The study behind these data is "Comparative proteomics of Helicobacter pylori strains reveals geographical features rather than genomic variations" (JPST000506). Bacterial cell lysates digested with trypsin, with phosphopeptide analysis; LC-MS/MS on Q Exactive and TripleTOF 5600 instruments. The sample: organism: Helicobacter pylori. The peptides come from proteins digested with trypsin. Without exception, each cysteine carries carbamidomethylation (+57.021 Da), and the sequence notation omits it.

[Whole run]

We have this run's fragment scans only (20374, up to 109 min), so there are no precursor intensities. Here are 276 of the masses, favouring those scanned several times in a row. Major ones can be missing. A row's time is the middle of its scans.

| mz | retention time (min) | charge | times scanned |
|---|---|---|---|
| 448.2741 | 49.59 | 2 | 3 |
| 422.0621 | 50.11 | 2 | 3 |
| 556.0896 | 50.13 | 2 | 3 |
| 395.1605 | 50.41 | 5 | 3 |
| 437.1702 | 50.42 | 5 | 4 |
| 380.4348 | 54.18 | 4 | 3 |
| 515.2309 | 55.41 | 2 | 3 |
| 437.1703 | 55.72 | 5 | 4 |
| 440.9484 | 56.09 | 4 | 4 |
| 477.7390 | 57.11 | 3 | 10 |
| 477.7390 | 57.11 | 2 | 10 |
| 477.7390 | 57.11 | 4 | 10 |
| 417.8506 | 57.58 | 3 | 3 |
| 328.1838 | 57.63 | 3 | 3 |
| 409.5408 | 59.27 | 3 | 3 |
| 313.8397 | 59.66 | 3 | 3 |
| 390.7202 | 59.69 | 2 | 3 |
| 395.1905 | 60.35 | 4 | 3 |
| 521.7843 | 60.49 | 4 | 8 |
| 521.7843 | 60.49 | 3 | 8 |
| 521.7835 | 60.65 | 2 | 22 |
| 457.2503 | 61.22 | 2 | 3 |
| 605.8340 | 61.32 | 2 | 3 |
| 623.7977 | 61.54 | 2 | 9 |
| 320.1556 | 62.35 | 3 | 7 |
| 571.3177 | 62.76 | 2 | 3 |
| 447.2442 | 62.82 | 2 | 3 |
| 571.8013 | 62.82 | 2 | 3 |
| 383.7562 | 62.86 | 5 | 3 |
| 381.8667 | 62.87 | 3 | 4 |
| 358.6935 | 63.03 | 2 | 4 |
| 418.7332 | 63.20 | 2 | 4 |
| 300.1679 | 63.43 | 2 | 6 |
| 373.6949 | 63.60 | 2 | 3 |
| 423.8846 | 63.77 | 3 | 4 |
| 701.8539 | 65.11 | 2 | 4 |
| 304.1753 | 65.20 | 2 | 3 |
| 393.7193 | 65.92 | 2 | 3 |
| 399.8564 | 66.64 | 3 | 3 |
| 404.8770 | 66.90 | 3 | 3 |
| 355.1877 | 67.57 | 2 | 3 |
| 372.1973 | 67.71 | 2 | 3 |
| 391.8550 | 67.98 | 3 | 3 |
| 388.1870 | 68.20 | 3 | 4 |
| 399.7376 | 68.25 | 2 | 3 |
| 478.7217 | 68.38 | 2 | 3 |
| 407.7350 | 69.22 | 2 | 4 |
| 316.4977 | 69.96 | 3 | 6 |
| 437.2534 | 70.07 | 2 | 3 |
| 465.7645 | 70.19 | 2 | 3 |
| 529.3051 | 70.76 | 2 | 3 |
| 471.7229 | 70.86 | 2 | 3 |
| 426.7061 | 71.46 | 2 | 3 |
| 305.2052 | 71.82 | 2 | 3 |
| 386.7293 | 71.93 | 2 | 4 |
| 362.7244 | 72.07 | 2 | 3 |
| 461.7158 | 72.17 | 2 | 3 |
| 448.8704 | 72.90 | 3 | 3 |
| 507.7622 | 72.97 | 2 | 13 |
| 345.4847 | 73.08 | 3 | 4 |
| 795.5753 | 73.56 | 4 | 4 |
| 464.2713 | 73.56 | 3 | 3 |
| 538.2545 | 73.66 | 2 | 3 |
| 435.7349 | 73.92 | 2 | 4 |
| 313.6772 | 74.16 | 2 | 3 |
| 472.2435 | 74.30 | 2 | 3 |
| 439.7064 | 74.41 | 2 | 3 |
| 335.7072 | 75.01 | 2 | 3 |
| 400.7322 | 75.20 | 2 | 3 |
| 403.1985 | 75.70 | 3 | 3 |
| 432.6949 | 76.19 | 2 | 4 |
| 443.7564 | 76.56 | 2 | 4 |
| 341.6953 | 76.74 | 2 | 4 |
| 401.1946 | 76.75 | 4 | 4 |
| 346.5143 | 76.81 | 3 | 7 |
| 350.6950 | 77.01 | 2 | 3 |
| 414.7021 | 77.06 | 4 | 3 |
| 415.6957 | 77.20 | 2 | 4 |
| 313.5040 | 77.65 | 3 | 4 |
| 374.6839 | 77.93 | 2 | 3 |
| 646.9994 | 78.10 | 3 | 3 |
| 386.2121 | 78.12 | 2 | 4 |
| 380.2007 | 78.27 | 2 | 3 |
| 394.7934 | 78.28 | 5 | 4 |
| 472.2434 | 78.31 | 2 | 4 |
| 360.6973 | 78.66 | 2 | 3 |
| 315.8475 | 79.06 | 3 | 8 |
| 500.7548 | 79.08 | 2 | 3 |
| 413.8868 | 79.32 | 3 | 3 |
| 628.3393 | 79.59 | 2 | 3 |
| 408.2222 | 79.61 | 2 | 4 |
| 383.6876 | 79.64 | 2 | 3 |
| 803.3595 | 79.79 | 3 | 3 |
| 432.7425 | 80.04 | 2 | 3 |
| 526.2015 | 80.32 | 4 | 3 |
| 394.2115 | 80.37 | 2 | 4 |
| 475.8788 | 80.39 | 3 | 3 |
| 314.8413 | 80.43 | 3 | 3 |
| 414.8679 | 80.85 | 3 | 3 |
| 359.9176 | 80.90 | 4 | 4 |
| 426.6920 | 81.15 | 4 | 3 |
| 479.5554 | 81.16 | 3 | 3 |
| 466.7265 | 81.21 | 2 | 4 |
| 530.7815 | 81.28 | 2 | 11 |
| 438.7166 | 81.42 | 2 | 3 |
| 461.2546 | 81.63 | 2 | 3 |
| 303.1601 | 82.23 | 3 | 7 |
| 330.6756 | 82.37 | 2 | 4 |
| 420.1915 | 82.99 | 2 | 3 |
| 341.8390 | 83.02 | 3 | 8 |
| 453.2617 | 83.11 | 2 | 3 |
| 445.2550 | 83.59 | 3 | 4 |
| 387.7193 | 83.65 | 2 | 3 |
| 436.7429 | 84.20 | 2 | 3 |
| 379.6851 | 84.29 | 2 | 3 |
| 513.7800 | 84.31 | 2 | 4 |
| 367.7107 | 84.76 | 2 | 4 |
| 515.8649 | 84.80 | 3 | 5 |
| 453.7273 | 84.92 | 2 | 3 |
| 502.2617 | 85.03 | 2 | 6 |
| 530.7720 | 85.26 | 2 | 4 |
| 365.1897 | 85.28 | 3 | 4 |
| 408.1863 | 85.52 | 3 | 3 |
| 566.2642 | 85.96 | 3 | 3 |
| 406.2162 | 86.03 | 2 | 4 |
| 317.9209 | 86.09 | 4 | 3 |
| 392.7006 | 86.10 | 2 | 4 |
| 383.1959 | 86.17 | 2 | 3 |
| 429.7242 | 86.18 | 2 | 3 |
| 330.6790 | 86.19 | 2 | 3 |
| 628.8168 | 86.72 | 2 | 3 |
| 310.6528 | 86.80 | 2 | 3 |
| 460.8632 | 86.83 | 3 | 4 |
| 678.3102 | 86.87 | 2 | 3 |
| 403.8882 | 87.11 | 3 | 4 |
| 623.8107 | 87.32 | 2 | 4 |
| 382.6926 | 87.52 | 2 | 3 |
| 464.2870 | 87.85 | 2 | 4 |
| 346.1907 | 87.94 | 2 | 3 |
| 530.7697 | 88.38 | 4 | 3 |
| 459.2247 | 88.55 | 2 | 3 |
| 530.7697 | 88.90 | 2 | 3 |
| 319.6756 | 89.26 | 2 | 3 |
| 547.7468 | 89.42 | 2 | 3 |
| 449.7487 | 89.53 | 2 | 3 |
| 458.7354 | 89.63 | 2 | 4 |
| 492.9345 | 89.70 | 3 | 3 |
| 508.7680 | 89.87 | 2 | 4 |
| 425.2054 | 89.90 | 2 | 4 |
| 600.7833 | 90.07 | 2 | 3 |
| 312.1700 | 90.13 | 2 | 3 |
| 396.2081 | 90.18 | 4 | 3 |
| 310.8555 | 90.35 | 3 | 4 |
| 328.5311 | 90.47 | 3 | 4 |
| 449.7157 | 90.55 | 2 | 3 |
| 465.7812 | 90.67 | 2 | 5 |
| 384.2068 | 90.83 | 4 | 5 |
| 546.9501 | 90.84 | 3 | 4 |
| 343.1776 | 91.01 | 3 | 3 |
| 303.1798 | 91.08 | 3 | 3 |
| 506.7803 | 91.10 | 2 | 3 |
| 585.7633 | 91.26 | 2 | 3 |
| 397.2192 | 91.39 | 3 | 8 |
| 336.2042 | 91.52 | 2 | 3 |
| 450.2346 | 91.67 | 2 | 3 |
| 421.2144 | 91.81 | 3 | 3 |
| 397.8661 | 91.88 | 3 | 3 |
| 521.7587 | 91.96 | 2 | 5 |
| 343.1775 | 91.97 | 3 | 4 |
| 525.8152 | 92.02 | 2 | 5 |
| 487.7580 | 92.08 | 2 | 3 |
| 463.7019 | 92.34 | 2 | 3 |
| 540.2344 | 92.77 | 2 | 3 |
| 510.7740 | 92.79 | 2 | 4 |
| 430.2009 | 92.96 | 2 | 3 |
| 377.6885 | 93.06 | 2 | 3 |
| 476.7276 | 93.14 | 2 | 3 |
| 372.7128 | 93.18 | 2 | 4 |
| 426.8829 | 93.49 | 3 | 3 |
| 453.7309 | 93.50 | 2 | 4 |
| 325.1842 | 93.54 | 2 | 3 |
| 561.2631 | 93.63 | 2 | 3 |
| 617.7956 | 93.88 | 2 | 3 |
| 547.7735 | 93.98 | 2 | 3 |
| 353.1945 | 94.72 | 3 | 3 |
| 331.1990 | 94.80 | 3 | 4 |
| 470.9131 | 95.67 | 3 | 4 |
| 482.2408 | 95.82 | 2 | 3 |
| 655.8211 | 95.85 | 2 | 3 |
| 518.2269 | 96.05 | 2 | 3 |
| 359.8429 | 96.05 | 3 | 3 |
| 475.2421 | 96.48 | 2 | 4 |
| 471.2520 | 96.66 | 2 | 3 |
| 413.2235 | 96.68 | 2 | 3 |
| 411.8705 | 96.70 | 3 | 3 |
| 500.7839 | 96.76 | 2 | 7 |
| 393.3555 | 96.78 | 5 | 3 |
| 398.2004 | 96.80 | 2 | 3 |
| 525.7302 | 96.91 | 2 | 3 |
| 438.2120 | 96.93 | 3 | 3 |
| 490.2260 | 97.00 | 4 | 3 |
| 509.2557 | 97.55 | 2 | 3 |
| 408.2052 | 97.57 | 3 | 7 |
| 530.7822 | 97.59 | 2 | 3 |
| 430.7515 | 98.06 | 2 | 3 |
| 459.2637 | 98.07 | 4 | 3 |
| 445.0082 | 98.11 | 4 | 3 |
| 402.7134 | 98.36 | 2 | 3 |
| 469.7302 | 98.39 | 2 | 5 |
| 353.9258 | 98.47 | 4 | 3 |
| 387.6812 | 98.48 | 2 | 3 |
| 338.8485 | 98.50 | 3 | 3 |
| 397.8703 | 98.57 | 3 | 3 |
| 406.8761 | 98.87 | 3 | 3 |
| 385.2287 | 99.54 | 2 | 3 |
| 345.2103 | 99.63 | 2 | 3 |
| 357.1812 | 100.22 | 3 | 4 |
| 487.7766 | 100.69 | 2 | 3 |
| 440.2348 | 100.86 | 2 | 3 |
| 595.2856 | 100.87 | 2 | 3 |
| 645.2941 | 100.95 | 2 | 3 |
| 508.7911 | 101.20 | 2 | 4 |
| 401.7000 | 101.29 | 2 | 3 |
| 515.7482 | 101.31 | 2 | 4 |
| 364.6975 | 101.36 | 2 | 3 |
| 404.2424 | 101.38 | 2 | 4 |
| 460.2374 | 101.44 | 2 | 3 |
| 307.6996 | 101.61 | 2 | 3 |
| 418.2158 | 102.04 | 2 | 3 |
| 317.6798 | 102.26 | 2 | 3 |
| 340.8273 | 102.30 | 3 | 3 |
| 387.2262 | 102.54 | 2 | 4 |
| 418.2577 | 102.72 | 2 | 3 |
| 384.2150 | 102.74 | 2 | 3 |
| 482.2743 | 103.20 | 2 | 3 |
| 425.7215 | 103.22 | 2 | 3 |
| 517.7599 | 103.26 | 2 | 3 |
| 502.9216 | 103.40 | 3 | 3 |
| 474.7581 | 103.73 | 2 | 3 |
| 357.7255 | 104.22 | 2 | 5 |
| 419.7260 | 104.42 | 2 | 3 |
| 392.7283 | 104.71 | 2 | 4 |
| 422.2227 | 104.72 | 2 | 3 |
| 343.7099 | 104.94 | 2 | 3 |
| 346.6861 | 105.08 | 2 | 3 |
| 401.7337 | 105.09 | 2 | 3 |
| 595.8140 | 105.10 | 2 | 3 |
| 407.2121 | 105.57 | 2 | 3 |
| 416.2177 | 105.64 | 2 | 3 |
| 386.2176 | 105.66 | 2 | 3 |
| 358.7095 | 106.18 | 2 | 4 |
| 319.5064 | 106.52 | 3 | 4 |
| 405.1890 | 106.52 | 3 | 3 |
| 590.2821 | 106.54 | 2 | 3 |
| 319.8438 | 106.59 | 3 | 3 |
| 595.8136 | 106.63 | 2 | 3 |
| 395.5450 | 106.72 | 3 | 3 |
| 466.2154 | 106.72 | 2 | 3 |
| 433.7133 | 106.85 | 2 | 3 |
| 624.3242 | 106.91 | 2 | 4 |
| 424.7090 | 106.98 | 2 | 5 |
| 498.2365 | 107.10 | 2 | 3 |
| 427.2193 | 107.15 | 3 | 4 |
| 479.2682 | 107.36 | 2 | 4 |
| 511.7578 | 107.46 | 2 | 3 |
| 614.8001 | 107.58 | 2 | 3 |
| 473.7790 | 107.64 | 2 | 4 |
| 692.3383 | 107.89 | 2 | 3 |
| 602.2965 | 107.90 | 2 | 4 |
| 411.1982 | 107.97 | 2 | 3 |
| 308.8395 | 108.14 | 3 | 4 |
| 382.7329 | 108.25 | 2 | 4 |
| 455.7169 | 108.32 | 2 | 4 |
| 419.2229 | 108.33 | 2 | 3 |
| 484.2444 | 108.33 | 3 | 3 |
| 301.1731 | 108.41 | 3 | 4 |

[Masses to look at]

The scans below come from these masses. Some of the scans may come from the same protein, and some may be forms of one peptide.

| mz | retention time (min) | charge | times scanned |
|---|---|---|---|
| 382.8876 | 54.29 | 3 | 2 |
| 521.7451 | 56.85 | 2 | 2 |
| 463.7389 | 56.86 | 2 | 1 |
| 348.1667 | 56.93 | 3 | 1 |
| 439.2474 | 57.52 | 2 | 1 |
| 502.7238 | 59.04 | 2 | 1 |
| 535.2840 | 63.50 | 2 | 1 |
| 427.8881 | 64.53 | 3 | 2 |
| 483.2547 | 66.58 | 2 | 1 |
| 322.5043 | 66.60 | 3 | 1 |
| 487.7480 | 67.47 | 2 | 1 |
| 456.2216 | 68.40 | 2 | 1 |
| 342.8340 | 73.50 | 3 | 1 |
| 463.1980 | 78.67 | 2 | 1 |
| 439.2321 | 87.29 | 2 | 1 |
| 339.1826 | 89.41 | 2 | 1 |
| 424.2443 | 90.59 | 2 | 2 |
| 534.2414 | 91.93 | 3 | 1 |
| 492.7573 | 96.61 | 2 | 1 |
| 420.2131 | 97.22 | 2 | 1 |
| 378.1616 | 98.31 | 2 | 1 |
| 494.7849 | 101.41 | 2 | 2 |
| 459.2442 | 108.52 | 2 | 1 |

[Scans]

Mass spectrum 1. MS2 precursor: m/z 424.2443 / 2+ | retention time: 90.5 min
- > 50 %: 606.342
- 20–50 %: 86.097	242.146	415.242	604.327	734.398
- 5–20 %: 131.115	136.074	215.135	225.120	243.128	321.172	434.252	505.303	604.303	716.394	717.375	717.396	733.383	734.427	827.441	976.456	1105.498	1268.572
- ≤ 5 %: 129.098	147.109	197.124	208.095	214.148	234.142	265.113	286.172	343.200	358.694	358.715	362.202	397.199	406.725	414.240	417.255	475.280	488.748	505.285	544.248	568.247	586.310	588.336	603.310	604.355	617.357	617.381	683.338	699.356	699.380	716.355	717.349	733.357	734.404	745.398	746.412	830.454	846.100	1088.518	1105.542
Top candidate: IQTAISSK
Probability: 99%
Ion assignments:
* 606.342 = y6
* 242.146 = b2
* 415.242 = precursor-H2O 2+
* 86.097 = imm L/I
* 321.172 = y3
* 717.375 = y7-NH3
* 225.120 = b2-NH3
* 716.394 = y7-H2O
* 505.303 = y5
* 358.694 = y7-H2O 2+
* 414.240 = b4
* 234.142 = y2
* 343.200 = b3
* 588.336 = y6-H2O
* 734.404 = y7

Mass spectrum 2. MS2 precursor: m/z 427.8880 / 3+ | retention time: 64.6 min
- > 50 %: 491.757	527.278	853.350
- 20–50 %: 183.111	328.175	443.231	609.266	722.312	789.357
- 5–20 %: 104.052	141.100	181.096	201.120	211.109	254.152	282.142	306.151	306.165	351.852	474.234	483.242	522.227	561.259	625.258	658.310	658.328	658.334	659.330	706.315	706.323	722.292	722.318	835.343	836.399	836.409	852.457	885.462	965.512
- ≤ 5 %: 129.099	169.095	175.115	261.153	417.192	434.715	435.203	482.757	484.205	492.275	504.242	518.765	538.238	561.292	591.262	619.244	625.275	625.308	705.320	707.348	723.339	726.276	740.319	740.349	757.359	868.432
Top candidate: EVAPPRQENNK
Probability: 99%
Ion assignments:
* 491.757 = y8 2+
* 527.278 = y9 2+
* 443.231 = y7 2+
* 328.175 = y8 3+
* 201.120 = a2
* 885.462 = y7
* 483.242 = y8-NH3 2+
* 282.142 = b3-H2O
* 351.852 = y9 3+
* 211.109 = b2-H2O
* 868.432 = y7-NH3
* 482.757 = y8-H2O 2+
* 625.308 = PRQEN internal
* 434.715 = y7-NH3 2+
* 261.153 = y2
* 504.242 = y4
* 518.765 = y9-NH3 2+

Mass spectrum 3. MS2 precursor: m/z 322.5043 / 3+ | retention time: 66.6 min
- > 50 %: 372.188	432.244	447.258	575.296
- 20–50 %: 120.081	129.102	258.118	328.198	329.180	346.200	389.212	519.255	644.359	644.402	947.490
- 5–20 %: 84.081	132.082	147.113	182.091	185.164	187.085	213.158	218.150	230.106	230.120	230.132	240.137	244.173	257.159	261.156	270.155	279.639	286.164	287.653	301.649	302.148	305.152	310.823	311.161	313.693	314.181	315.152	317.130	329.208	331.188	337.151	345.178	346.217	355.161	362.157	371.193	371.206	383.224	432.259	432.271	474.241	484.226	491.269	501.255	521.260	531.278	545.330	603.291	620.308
Top candidate: KQDFTQAK
Probability: 99%
Ion assignments:
* 372.188 = b3
* 447.258 = y4
* 329.180 = y3-NH3
* 519.255 = b4
* 120.081 = imm F
* 328.198 = y3-H2O
* 129.102 = y1-H2O
* 84.081 = imm K-NH3
* 218.150 = y2
* 355.161 = b3-NH3
* 147.113 = y1
* 240.137 = b2-NH3
* 257.159 = b2
* 620.308 = b5
* 301.649 = b5-H2O 2+

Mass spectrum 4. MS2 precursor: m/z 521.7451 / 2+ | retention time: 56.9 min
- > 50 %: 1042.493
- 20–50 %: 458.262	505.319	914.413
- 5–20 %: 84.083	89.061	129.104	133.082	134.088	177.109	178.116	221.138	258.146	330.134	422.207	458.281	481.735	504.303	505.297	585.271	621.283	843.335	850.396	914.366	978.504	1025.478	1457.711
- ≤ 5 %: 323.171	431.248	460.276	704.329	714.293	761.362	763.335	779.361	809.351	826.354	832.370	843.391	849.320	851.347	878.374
Top candidate: KAEEYM[Oxidation]QK
Probability: 90%
Ion assignments:
* 1042.493 = precursor
* 129.104 = y1-H2O
* 850.396 = y7-CH4SO
* 258.146 = y2-NH3
* 621.283 = b5
* 422.207 = y3
* 585.271 = y4
* 704.329 = b6-CH4SO
* 779.361 = y6-CH4SO
* 878.374 = b7-H2O

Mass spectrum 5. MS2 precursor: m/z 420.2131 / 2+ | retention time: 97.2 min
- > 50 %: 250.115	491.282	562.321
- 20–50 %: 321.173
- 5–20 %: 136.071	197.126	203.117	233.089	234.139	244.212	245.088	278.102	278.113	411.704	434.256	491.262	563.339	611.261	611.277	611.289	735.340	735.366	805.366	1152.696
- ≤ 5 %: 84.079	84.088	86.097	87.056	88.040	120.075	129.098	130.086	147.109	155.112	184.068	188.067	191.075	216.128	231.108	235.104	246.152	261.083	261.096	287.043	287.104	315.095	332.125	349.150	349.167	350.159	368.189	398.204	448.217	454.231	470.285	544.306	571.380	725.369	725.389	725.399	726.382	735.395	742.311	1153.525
Top candidate: NYAGISSK
Probability: 99%
Ion assignments:
* 562.321 = y6
* 250.115 = a2
* 491.282 = y5
* 321.173 = y3
* 278.113 = b2
* 434.256 = y4
* 411.704 = precursor-NH3 2+
* 725.389 = y7
* 261.083 = b2-NH3
* 349.150 = b3
* 86.097 = imm L/I
* 544.306 = y6-H2O
* 87.056 = a1
* 130.086 = y1-NH3
* 332.125 = b3-NH3

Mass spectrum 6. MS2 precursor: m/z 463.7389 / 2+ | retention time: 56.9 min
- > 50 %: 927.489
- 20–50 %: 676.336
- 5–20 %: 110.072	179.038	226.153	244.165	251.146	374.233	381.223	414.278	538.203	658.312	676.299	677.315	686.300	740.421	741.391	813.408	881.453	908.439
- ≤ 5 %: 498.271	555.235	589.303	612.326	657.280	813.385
Top candidate: unknown

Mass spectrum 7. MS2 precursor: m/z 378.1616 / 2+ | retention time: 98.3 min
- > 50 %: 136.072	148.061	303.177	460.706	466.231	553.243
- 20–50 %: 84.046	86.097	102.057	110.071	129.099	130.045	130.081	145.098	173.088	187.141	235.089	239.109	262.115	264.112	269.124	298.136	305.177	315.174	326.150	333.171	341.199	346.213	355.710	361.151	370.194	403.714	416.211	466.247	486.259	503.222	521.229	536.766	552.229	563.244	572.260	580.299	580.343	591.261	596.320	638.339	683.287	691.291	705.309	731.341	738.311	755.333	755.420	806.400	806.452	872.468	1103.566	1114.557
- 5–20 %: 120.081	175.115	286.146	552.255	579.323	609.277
Top candidate: TAFNSSE
Probability: 75%
Ion assignments:
* 148.061 = y1
* 84.046 = imm E-H2O
* 521.229 = b5
* 235.089 = y2
* 503.222 = b5-H2O
* 145.098 = a2
* 120.081 = imm F

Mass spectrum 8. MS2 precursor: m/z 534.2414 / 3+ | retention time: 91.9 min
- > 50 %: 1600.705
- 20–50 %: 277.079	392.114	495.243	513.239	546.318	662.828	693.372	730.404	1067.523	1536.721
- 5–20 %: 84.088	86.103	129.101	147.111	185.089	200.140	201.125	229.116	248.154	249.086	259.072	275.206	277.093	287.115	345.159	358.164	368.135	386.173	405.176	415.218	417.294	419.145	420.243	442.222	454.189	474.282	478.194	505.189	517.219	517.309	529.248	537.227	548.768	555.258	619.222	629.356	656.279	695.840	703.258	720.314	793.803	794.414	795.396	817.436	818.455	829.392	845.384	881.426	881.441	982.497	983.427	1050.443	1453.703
Top candidate: M[Oxidation]EDLNTSTM[Oxidation]EAAKK
Probability: 99%
Ion assignments:
* 662.828 = y12 2+
* 546.318 = y5
* 392.114 = b3
* 693.372 = y6
* 129.101 = y1-H2O
* 794.414 = y7
* 881.441 = y8
* 249.086 = a2
* 548.768 = y10 2+
* 982.497 = y9
* 505.189 = b4
* 259.072 = b2-H2O
* 147.111 = y1
* 1453.703 = y13
* 358.164 = EDL internal
* 442.222 = y12 3+
* 275.206 = y2
* 703.258 = b6-NH3

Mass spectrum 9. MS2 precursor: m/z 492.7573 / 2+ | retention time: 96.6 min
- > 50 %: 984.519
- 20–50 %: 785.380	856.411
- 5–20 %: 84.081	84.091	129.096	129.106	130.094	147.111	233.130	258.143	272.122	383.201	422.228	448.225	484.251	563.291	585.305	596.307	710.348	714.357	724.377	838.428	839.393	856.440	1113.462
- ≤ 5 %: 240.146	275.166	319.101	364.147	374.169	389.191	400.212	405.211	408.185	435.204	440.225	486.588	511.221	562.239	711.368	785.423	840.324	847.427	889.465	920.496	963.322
Top candidate: KAAEYFQK
Probability: 99%
Ion assignments:
* 856.411 = y7
* 785.380 = y6
* 484.251 = precursor-NH3 2+
* 258.143 = y2-NH3
* 585.305 = y4
* 84.081 = imm K-NH3
* 147.111 = y1
* 710.348 = b6
* 839.393 = y7-NH3
* 714.357 = y5
* 272.122 = AAE internal
* 563.291 = b5
* 364.147 = AEY internal
* 400.212 = b4
* 405.211 = y3-NH3

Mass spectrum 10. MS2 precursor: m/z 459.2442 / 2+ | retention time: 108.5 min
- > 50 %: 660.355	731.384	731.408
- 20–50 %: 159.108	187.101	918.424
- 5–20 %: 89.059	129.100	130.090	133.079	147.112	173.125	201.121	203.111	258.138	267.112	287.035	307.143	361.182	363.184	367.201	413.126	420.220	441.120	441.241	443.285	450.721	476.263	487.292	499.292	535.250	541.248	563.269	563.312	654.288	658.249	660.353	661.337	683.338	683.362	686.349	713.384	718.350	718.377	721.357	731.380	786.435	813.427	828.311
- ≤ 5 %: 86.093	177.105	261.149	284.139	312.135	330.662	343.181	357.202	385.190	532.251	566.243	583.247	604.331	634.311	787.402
Top candidate: SVAPSISEK
Probability: 90%
Ion assignments:
* 731.384 = y7
* 660.355 = y6
* 713.384 = y7-H2O
* 258.138 = b3
* 363.184 = y3
* 476.263 = y4
* 813.427 = y8-NH3
* 147.112 = y1
* 563.312 = y5
* 129.100 = y1-H2O
* 357.202 = y7-H2O 2+
* 86.093 = imm L/I

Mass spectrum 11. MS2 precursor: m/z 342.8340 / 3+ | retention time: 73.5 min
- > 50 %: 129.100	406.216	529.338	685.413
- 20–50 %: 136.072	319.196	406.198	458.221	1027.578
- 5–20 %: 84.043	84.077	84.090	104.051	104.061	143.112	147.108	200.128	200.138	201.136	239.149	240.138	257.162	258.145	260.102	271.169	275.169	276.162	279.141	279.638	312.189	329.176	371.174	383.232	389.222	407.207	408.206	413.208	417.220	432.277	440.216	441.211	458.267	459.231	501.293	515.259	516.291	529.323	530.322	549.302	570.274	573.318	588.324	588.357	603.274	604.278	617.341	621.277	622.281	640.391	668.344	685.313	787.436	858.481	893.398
Top candidate: KAEEYMQK
Probability: 99%
Ion assignments:
* 406.216 = y3
* 129.100 = y1-H2O
* 136.072 = imm Y
* 458.221 = b4
* 258.145 = y2-NH3
* 329.176 = b3
* 275.169 = y2
* 440.216 = b4-H2O
* 200.138 = b2
* 621.277 = b5
* 104.051 = imm M
* 84.043 = imm E-H2O
* 603.274 = b5-H2O

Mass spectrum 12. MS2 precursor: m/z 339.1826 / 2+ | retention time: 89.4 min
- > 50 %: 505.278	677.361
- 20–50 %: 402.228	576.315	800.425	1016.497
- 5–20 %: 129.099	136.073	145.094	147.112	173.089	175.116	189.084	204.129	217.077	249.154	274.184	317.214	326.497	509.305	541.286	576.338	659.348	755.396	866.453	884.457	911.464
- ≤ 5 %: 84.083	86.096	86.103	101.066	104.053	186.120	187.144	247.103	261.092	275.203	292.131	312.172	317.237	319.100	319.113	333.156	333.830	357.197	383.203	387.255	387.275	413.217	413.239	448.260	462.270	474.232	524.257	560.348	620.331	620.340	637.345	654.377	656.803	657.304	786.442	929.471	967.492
Top candidate: TAGMLGK
Probability: 99%
Ion assignments:
* 505.278 = y5
* 677.361 = precursor
* 576.315 = y6
* 173.089 = b2
* 317.214 = y3
* 147.112 = y1
* 86.096 = imm L/I
* 448.260 = y4
* 474.232 = b5
* 104.053 = imm M

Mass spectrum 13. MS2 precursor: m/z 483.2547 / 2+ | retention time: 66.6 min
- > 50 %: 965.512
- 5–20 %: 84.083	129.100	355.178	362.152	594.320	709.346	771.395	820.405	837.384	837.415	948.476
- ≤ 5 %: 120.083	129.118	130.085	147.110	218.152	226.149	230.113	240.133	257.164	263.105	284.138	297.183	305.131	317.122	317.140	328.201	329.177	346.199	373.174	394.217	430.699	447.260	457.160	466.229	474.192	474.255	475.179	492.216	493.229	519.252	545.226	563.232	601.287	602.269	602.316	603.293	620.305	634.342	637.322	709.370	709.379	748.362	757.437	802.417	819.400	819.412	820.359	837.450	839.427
The same neutral mass as scan 3, at another charge and at about the same time. The peaks in common include scan 3's b2, b4, b5, y2 and y4.
Top candidate: KQDFTQAK
Probability: 99%
Ion assignments:
* 965.512 = precursor
* 709.346 = y6
* 837.415 = y7
* 355.178 = y6 2+
* 594.320 = y5
* 329.177 = y3-NH3
* 240.133 = b2-NH3
* 218.152 = y2
* 447.260 = y4
* 620.305 = b5
* 819.400 = b7
* 257.164 = b2
* 474.255 = precursor-H2O 2+
* 130.085 = y1-NH3
* 519.252 = b4
* 748.362 = b6
* 120.083 = imm F

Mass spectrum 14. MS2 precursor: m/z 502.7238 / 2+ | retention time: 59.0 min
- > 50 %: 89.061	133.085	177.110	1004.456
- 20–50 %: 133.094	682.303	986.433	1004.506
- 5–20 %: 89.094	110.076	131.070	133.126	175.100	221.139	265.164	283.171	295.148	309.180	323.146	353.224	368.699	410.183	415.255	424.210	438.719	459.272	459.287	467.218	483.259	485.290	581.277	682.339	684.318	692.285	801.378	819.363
Top candidate: AGGHTNYER
Probability: 70%
Ion assignments:
* 682.303 = y5
* 467.218 = y3
* 295.148 = a4
* 581.277 = y4
* 410.183 = y6 2+
* 819.363 = y6
* 323.146 = b4

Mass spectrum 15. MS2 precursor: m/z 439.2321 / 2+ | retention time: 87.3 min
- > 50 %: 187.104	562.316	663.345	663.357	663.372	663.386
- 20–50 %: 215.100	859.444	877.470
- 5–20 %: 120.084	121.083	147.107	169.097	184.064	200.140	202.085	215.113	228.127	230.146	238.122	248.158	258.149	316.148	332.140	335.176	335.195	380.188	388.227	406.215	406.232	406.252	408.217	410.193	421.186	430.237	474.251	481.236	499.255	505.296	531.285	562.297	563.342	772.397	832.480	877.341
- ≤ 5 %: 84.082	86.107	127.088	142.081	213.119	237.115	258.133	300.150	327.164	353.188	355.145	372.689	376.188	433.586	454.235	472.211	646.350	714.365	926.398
Top candidate: DVTGVASTK
Probability: 99%
Ion assignments:
* 187.104 = a2
* 663.372 = y7
* 562.316 = y6
* 215.100 = b2
* 430.237 = precursor-H2O 2+
* 505.296 = y5
* 335.195 = y3
* 406.232 = y4
* 248.158 = y2
* 388.227 = y4-H2O
* 230.146 = y2-H2O
* 316.148 = b3
* 84.082 = imm K-NH3
* 454.235 = b5-H2O
* 646.350 = y7-NH3

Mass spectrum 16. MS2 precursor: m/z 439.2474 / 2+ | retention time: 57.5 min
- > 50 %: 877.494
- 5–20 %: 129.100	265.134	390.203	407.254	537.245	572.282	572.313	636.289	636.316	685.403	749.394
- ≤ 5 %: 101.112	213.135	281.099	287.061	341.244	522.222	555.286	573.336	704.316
Top candidate: KIVM[Oxidation]GSAR
Probability: 99%
Ion assignments:
* 877.494 = precursor
* 636.316 = y6
* 572.313 = y6-CH4SO
* 685.403 = y7-CH4SO
* 749.394 = y7
* 390.203 = y4
* 537.245 = y5

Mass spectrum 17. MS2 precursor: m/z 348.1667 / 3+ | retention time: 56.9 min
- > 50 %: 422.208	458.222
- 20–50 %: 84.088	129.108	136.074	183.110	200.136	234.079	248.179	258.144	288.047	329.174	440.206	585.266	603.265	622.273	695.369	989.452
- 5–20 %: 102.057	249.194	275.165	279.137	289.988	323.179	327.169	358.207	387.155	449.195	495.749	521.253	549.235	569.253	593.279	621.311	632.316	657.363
Against scan 11, this peptide measures about 16.00 Da heavier. Shared peaks include scan 11's b2 and b4. Shifted by that mass: scan 11's y3 to 422.208.
Top candidate: KAEEYM[Oxidation]QK
Probability: 75%
Ion assignments:
* 422.208 = y3
* 458.222 = b4
* 258.144 = y2-NH3
* 136.074 = imm Y
* 585.266 = y4
* 200.136 = b2
* 440.206 = b4-H2O
* 183.110 = b2-NH3
* 358.207 = y3-CH4SO
* 449.195 = y7-NH3 2+

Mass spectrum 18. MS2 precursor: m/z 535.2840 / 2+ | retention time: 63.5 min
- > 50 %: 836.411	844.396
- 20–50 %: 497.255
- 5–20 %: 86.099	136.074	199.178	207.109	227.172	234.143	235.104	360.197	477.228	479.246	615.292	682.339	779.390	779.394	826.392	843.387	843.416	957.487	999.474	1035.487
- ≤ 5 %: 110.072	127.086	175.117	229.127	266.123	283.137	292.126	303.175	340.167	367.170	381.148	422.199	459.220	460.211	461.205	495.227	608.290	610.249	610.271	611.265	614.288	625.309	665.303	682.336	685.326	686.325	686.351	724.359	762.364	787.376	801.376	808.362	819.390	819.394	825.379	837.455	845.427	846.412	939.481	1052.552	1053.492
Top candidate: IIGTAHQDSK
Probability: 98%
Ion assignments:
* 836.411 = b8
* 199.178 = a2
* 86.099 = imm L/I
* 843.387 = y8
* 234.143 = y2
* 477.228 = y4
* 227.172 = b2
* 819.394 = b8-NH3
* 367.170 = GTAH internal
* 614.288 = y5
* 381.148 = HQD internal
* 110.072 = imm H
* 459.220 = y4-H2O
* 825.379 = y8-H2O
* 685.326 = y6
* 422.199 = y8 2+
* 460.211 = y4-NH3

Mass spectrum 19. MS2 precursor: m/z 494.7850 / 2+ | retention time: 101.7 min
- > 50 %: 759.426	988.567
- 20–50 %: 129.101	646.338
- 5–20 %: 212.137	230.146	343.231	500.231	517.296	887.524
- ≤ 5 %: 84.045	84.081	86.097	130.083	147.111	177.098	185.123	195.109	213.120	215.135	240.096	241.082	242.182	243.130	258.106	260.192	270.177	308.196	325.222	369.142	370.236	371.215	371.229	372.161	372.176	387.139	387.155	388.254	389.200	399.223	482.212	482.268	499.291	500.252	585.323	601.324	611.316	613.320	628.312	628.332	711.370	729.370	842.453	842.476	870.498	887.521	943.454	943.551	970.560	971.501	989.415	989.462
Top candidate: TKLEEQLK
Probability: 99%
Ion assignments:
* 759.426 = y6
* 988.567 = precursor
* 129.101 = y1-H2O
* 646.338 = y5
* 230.146 = b2
* 517.296 = y4
* 500.231 = LEEQ internal
* 343.231 = b3
* 212.137 = b2-H2O
* 243.130 = LE internal
* 260.192 = y2
* 84.081 = imm K-NH3
* 325.222 = b3-H2O
* 258.106 = EQ internal
* 147.111 = y1
* 388.254 = y3
* 372.176 = LEE internal
* 499.291 = y4-H2O
* 842.453 = b7
* 371.229 = y3-NH3
* 240.096 = EQ-H2O internal
* 371.215 = y6-H2O 2+
* 870.498 = y7-NH3
* 84.045 = imm E-H2O
* 887.521 = y7
* 729.370 = b6
* 711.370 = b6-H2O
* 628.332 = y5-H2O
* 213.120 = b2-NH3
* 86.097 = imm L/I
* 601.324 = b5
* 130.083 = y1-NH3

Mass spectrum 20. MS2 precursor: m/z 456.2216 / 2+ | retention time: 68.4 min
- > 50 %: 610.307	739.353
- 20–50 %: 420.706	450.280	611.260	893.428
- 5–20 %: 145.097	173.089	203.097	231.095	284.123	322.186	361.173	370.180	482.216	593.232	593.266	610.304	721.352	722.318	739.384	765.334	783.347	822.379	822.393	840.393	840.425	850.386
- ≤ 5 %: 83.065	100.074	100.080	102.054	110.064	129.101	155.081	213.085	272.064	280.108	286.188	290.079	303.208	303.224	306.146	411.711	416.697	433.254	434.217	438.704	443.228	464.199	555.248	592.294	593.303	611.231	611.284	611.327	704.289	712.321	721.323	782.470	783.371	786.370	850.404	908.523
Top candidate: ATECFRK
Probability: 99%
Ion assignments:
* 739.353 = y5
* 610.307 = y4
* 420.706 = y6 2+
* 450.280 = y3
* 361.173 = y5-H2O 2+
* 370.180 = y5 2+
* 840.393 = y6
* 173.089 = b2
* 145.097 = a2
* 721.352 = y5-H2O
* 765.334 = b6
* 284.123 = b3-H2O
* 822.393 = y6-H2O
* 722.318 = y5-NH3
* 231.095 = TE internal
* 303.208 = y2
* 102.054 = imm E
* 155.081 = b2-H2O
* 433.254 = y3-NH3
* 213.085 = TE-H2O internal
* 290.079 = EC internal
* 286.188 = y2-NH3
* 129.101 = y1-H2O

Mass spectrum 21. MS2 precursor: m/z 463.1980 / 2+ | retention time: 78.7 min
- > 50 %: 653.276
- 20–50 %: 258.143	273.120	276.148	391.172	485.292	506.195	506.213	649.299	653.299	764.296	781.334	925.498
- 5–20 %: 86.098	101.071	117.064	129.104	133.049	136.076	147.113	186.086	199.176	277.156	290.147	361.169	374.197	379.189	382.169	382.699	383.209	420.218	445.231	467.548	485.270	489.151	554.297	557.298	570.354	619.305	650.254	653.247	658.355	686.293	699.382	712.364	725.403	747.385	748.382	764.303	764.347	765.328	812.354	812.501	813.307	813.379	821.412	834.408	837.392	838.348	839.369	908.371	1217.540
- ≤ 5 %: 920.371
Top candidate: SGQFDDEK
Probability: 99%
Ion assignments:
* 653.276 = y5
* 258.143 = y2-H2O
* 391.172 = y6 2+
* 506.213 = y4
* 781.334 = y6
* 273.120 = b3
* 117.064 = a2
* 101.071 = imm Q
* 650.254 = b6
* 382.169 = y6-H2O 2+
* 764.303 = y6-NH3
* 838.348 = y7
* 147.113 = y1

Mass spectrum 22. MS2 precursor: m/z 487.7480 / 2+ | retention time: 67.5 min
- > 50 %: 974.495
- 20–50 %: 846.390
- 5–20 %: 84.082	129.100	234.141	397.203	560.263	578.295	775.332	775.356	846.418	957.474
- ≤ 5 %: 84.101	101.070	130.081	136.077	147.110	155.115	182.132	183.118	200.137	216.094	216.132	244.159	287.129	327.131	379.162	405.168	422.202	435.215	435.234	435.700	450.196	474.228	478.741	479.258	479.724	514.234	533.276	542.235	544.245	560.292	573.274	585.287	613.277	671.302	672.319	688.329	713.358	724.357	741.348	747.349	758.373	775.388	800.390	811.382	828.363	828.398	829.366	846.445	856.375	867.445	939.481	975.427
Top candidate: KASQYYSK
Probability: 99%
Ion assignments:
* 846.390 = y7
* 775.356 = y6
* 129.100 = y1-H2O
* 397.203 = y3
* 234.141 = y2
* 560.263 = y4
* 578.295 = b5
* 828.398 = b7
* 741.348 = b6
* 287.129 = ASQ internal
* 147.110 = y1
* 136.077 = imm Y
* 450.196 = ASQY internal
* 829.366 = y7-NH3
* 216.132 = y2-H2O
* 800.390 = a7
* 713.358 = a6
* 478.741 = precursor-H2O 2+
* 200.137 = b2
* 688.329 = y5
* 101.070 = imm Q
* 671.302 = y5-NH3
* 182.132 = b2-H2O

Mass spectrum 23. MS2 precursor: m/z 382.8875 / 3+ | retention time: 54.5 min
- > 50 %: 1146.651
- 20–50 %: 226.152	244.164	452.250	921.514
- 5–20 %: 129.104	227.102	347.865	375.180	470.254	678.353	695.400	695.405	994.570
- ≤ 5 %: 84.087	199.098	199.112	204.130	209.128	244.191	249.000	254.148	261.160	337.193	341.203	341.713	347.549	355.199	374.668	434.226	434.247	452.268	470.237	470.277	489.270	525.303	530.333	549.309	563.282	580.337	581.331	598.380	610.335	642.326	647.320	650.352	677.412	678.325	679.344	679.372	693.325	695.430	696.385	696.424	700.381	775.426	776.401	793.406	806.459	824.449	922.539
Top candidate: PKPEPKPEPK
Probability: 99%
Ion assignments:
* 1146.651 = precursor
* 244.164 = y2
* 452.250 = b4
* 226.152 = b2
* 921.514 = y8
* 129.104 = y1-H2O
* 470.254 = y4
* 695.405 = y6
* 525.303 = y9 2+
* 355.199 = y3-H2O
* 434.247 = b4-H2O
* 549.309 = b5
* 581.331 = y5-NH3
* 580.337 = y5-H2O
* 824.449 = y7
* 209.128 = b2-NH3

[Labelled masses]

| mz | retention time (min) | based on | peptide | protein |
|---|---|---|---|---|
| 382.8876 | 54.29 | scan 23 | PKPEPKPEPK | Energy transducer TonB (A0A7K1NZZ1) |
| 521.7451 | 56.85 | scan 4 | KAEEYM[Oxidation]QK | beta-lactamase (A0A3N5D2H5) |
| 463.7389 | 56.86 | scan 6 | unknown | - |
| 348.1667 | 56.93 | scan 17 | KAEEYM[Oxidation]QK (uncertain) | beta-lactamase (A0A3N5D2H5), if the peptide is right |
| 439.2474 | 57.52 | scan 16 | KIVM[Oxidation]GSAR | rplK |
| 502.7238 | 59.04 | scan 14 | AGGHTNYER (uncertain) | ftsA, if the peptide is right |
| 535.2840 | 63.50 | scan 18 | IIGTAHQDSK | ftsA |
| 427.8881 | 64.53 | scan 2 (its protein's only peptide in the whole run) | EVAPPRQENNK | Energy transducer TonB (A0A3N5DF83) (rests on one peptide) |
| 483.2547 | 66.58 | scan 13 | KQDFTQAK | hcpA |
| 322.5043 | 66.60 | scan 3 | KQDFTQAK | hcpA |
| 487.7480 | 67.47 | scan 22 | KASQYYSK | hcpA |
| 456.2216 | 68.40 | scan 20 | ATECFRK | beta-lactamase (A0A3N5D2H5) |
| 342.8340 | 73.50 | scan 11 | KAEEYMQK | beta-lactamase (A0A3N5D2H5) |
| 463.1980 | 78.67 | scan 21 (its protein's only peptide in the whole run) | SGQFDDEK | Cytochrome oxidase maturation protein, cbb3-type (A0ABD6QX00) (rests on one peptide) |
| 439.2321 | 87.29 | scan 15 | DVTGVASTK | ftsA |
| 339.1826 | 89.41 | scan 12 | TAGMLGK | TonB-dependent receptor family protein (A0A7K1P0Z6) |
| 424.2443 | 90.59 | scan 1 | IQTAISSK | Energy transducer TonB (A0A7K1NZZ1) |
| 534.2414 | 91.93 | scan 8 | M[Oxidation]EDLNTSTM[Oxidation]EAAKK | rplK |
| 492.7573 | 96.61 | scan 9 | KAAEYFQK | beta-lactamase (A0A3N5D2H5) |
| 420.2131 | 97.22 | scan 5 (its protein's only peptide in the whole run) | NYAGISSK | ABC transporter substrate-binding protein (A0AB37UZZ7) (rests on one peptide) |
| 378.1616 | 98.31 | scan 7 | TAFNSSE (uncertain) | dnaA, if the peptide is right |
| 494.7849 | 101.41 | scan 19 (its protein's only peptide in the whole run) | TKLEEQLK | AAA family ATPase (A0AAW8XGB3) (rests on one peptide) |
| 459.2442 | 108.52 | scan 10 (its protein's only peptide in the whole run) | SVAPSISEK | proC (rests on one peptide) |

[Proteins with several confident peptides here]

- Scans 1 and 23: 2 peptides of Energy transducer TonB (F7218_03460, A0A7K1NZZ1). These scans cover residues 116-125 and 197-204 of its 281 residues.
- Scans 3, 13 and 22: 2 peptides of Beta-lactamase (hcpA, A5JG67). These scans cover residues 42-49 and 119-126 of its 250 residues.
- Scans 4, 9, 11 and 20: 3 peptides of beta-lactamase (EGW01_02470, A0A3N5D2H5). These scans cover residues 84-91, 157-163 and 231-238 of its 256 residues. Scan 17 may belong here too.
- Scans 8 and 16: 2 peptides of Large ribosomal subunit protein uL11 (rplK, P66052). These scans cover residues 113-133 of its 141 residues.
- Scans 15 and 18: 2 peptides of Cell division protein FtsA (ftsA, A0AAE7TR08). These scans cover residues 36-45 and 117-125 of its 498 residues. Scan 14 may belong here too.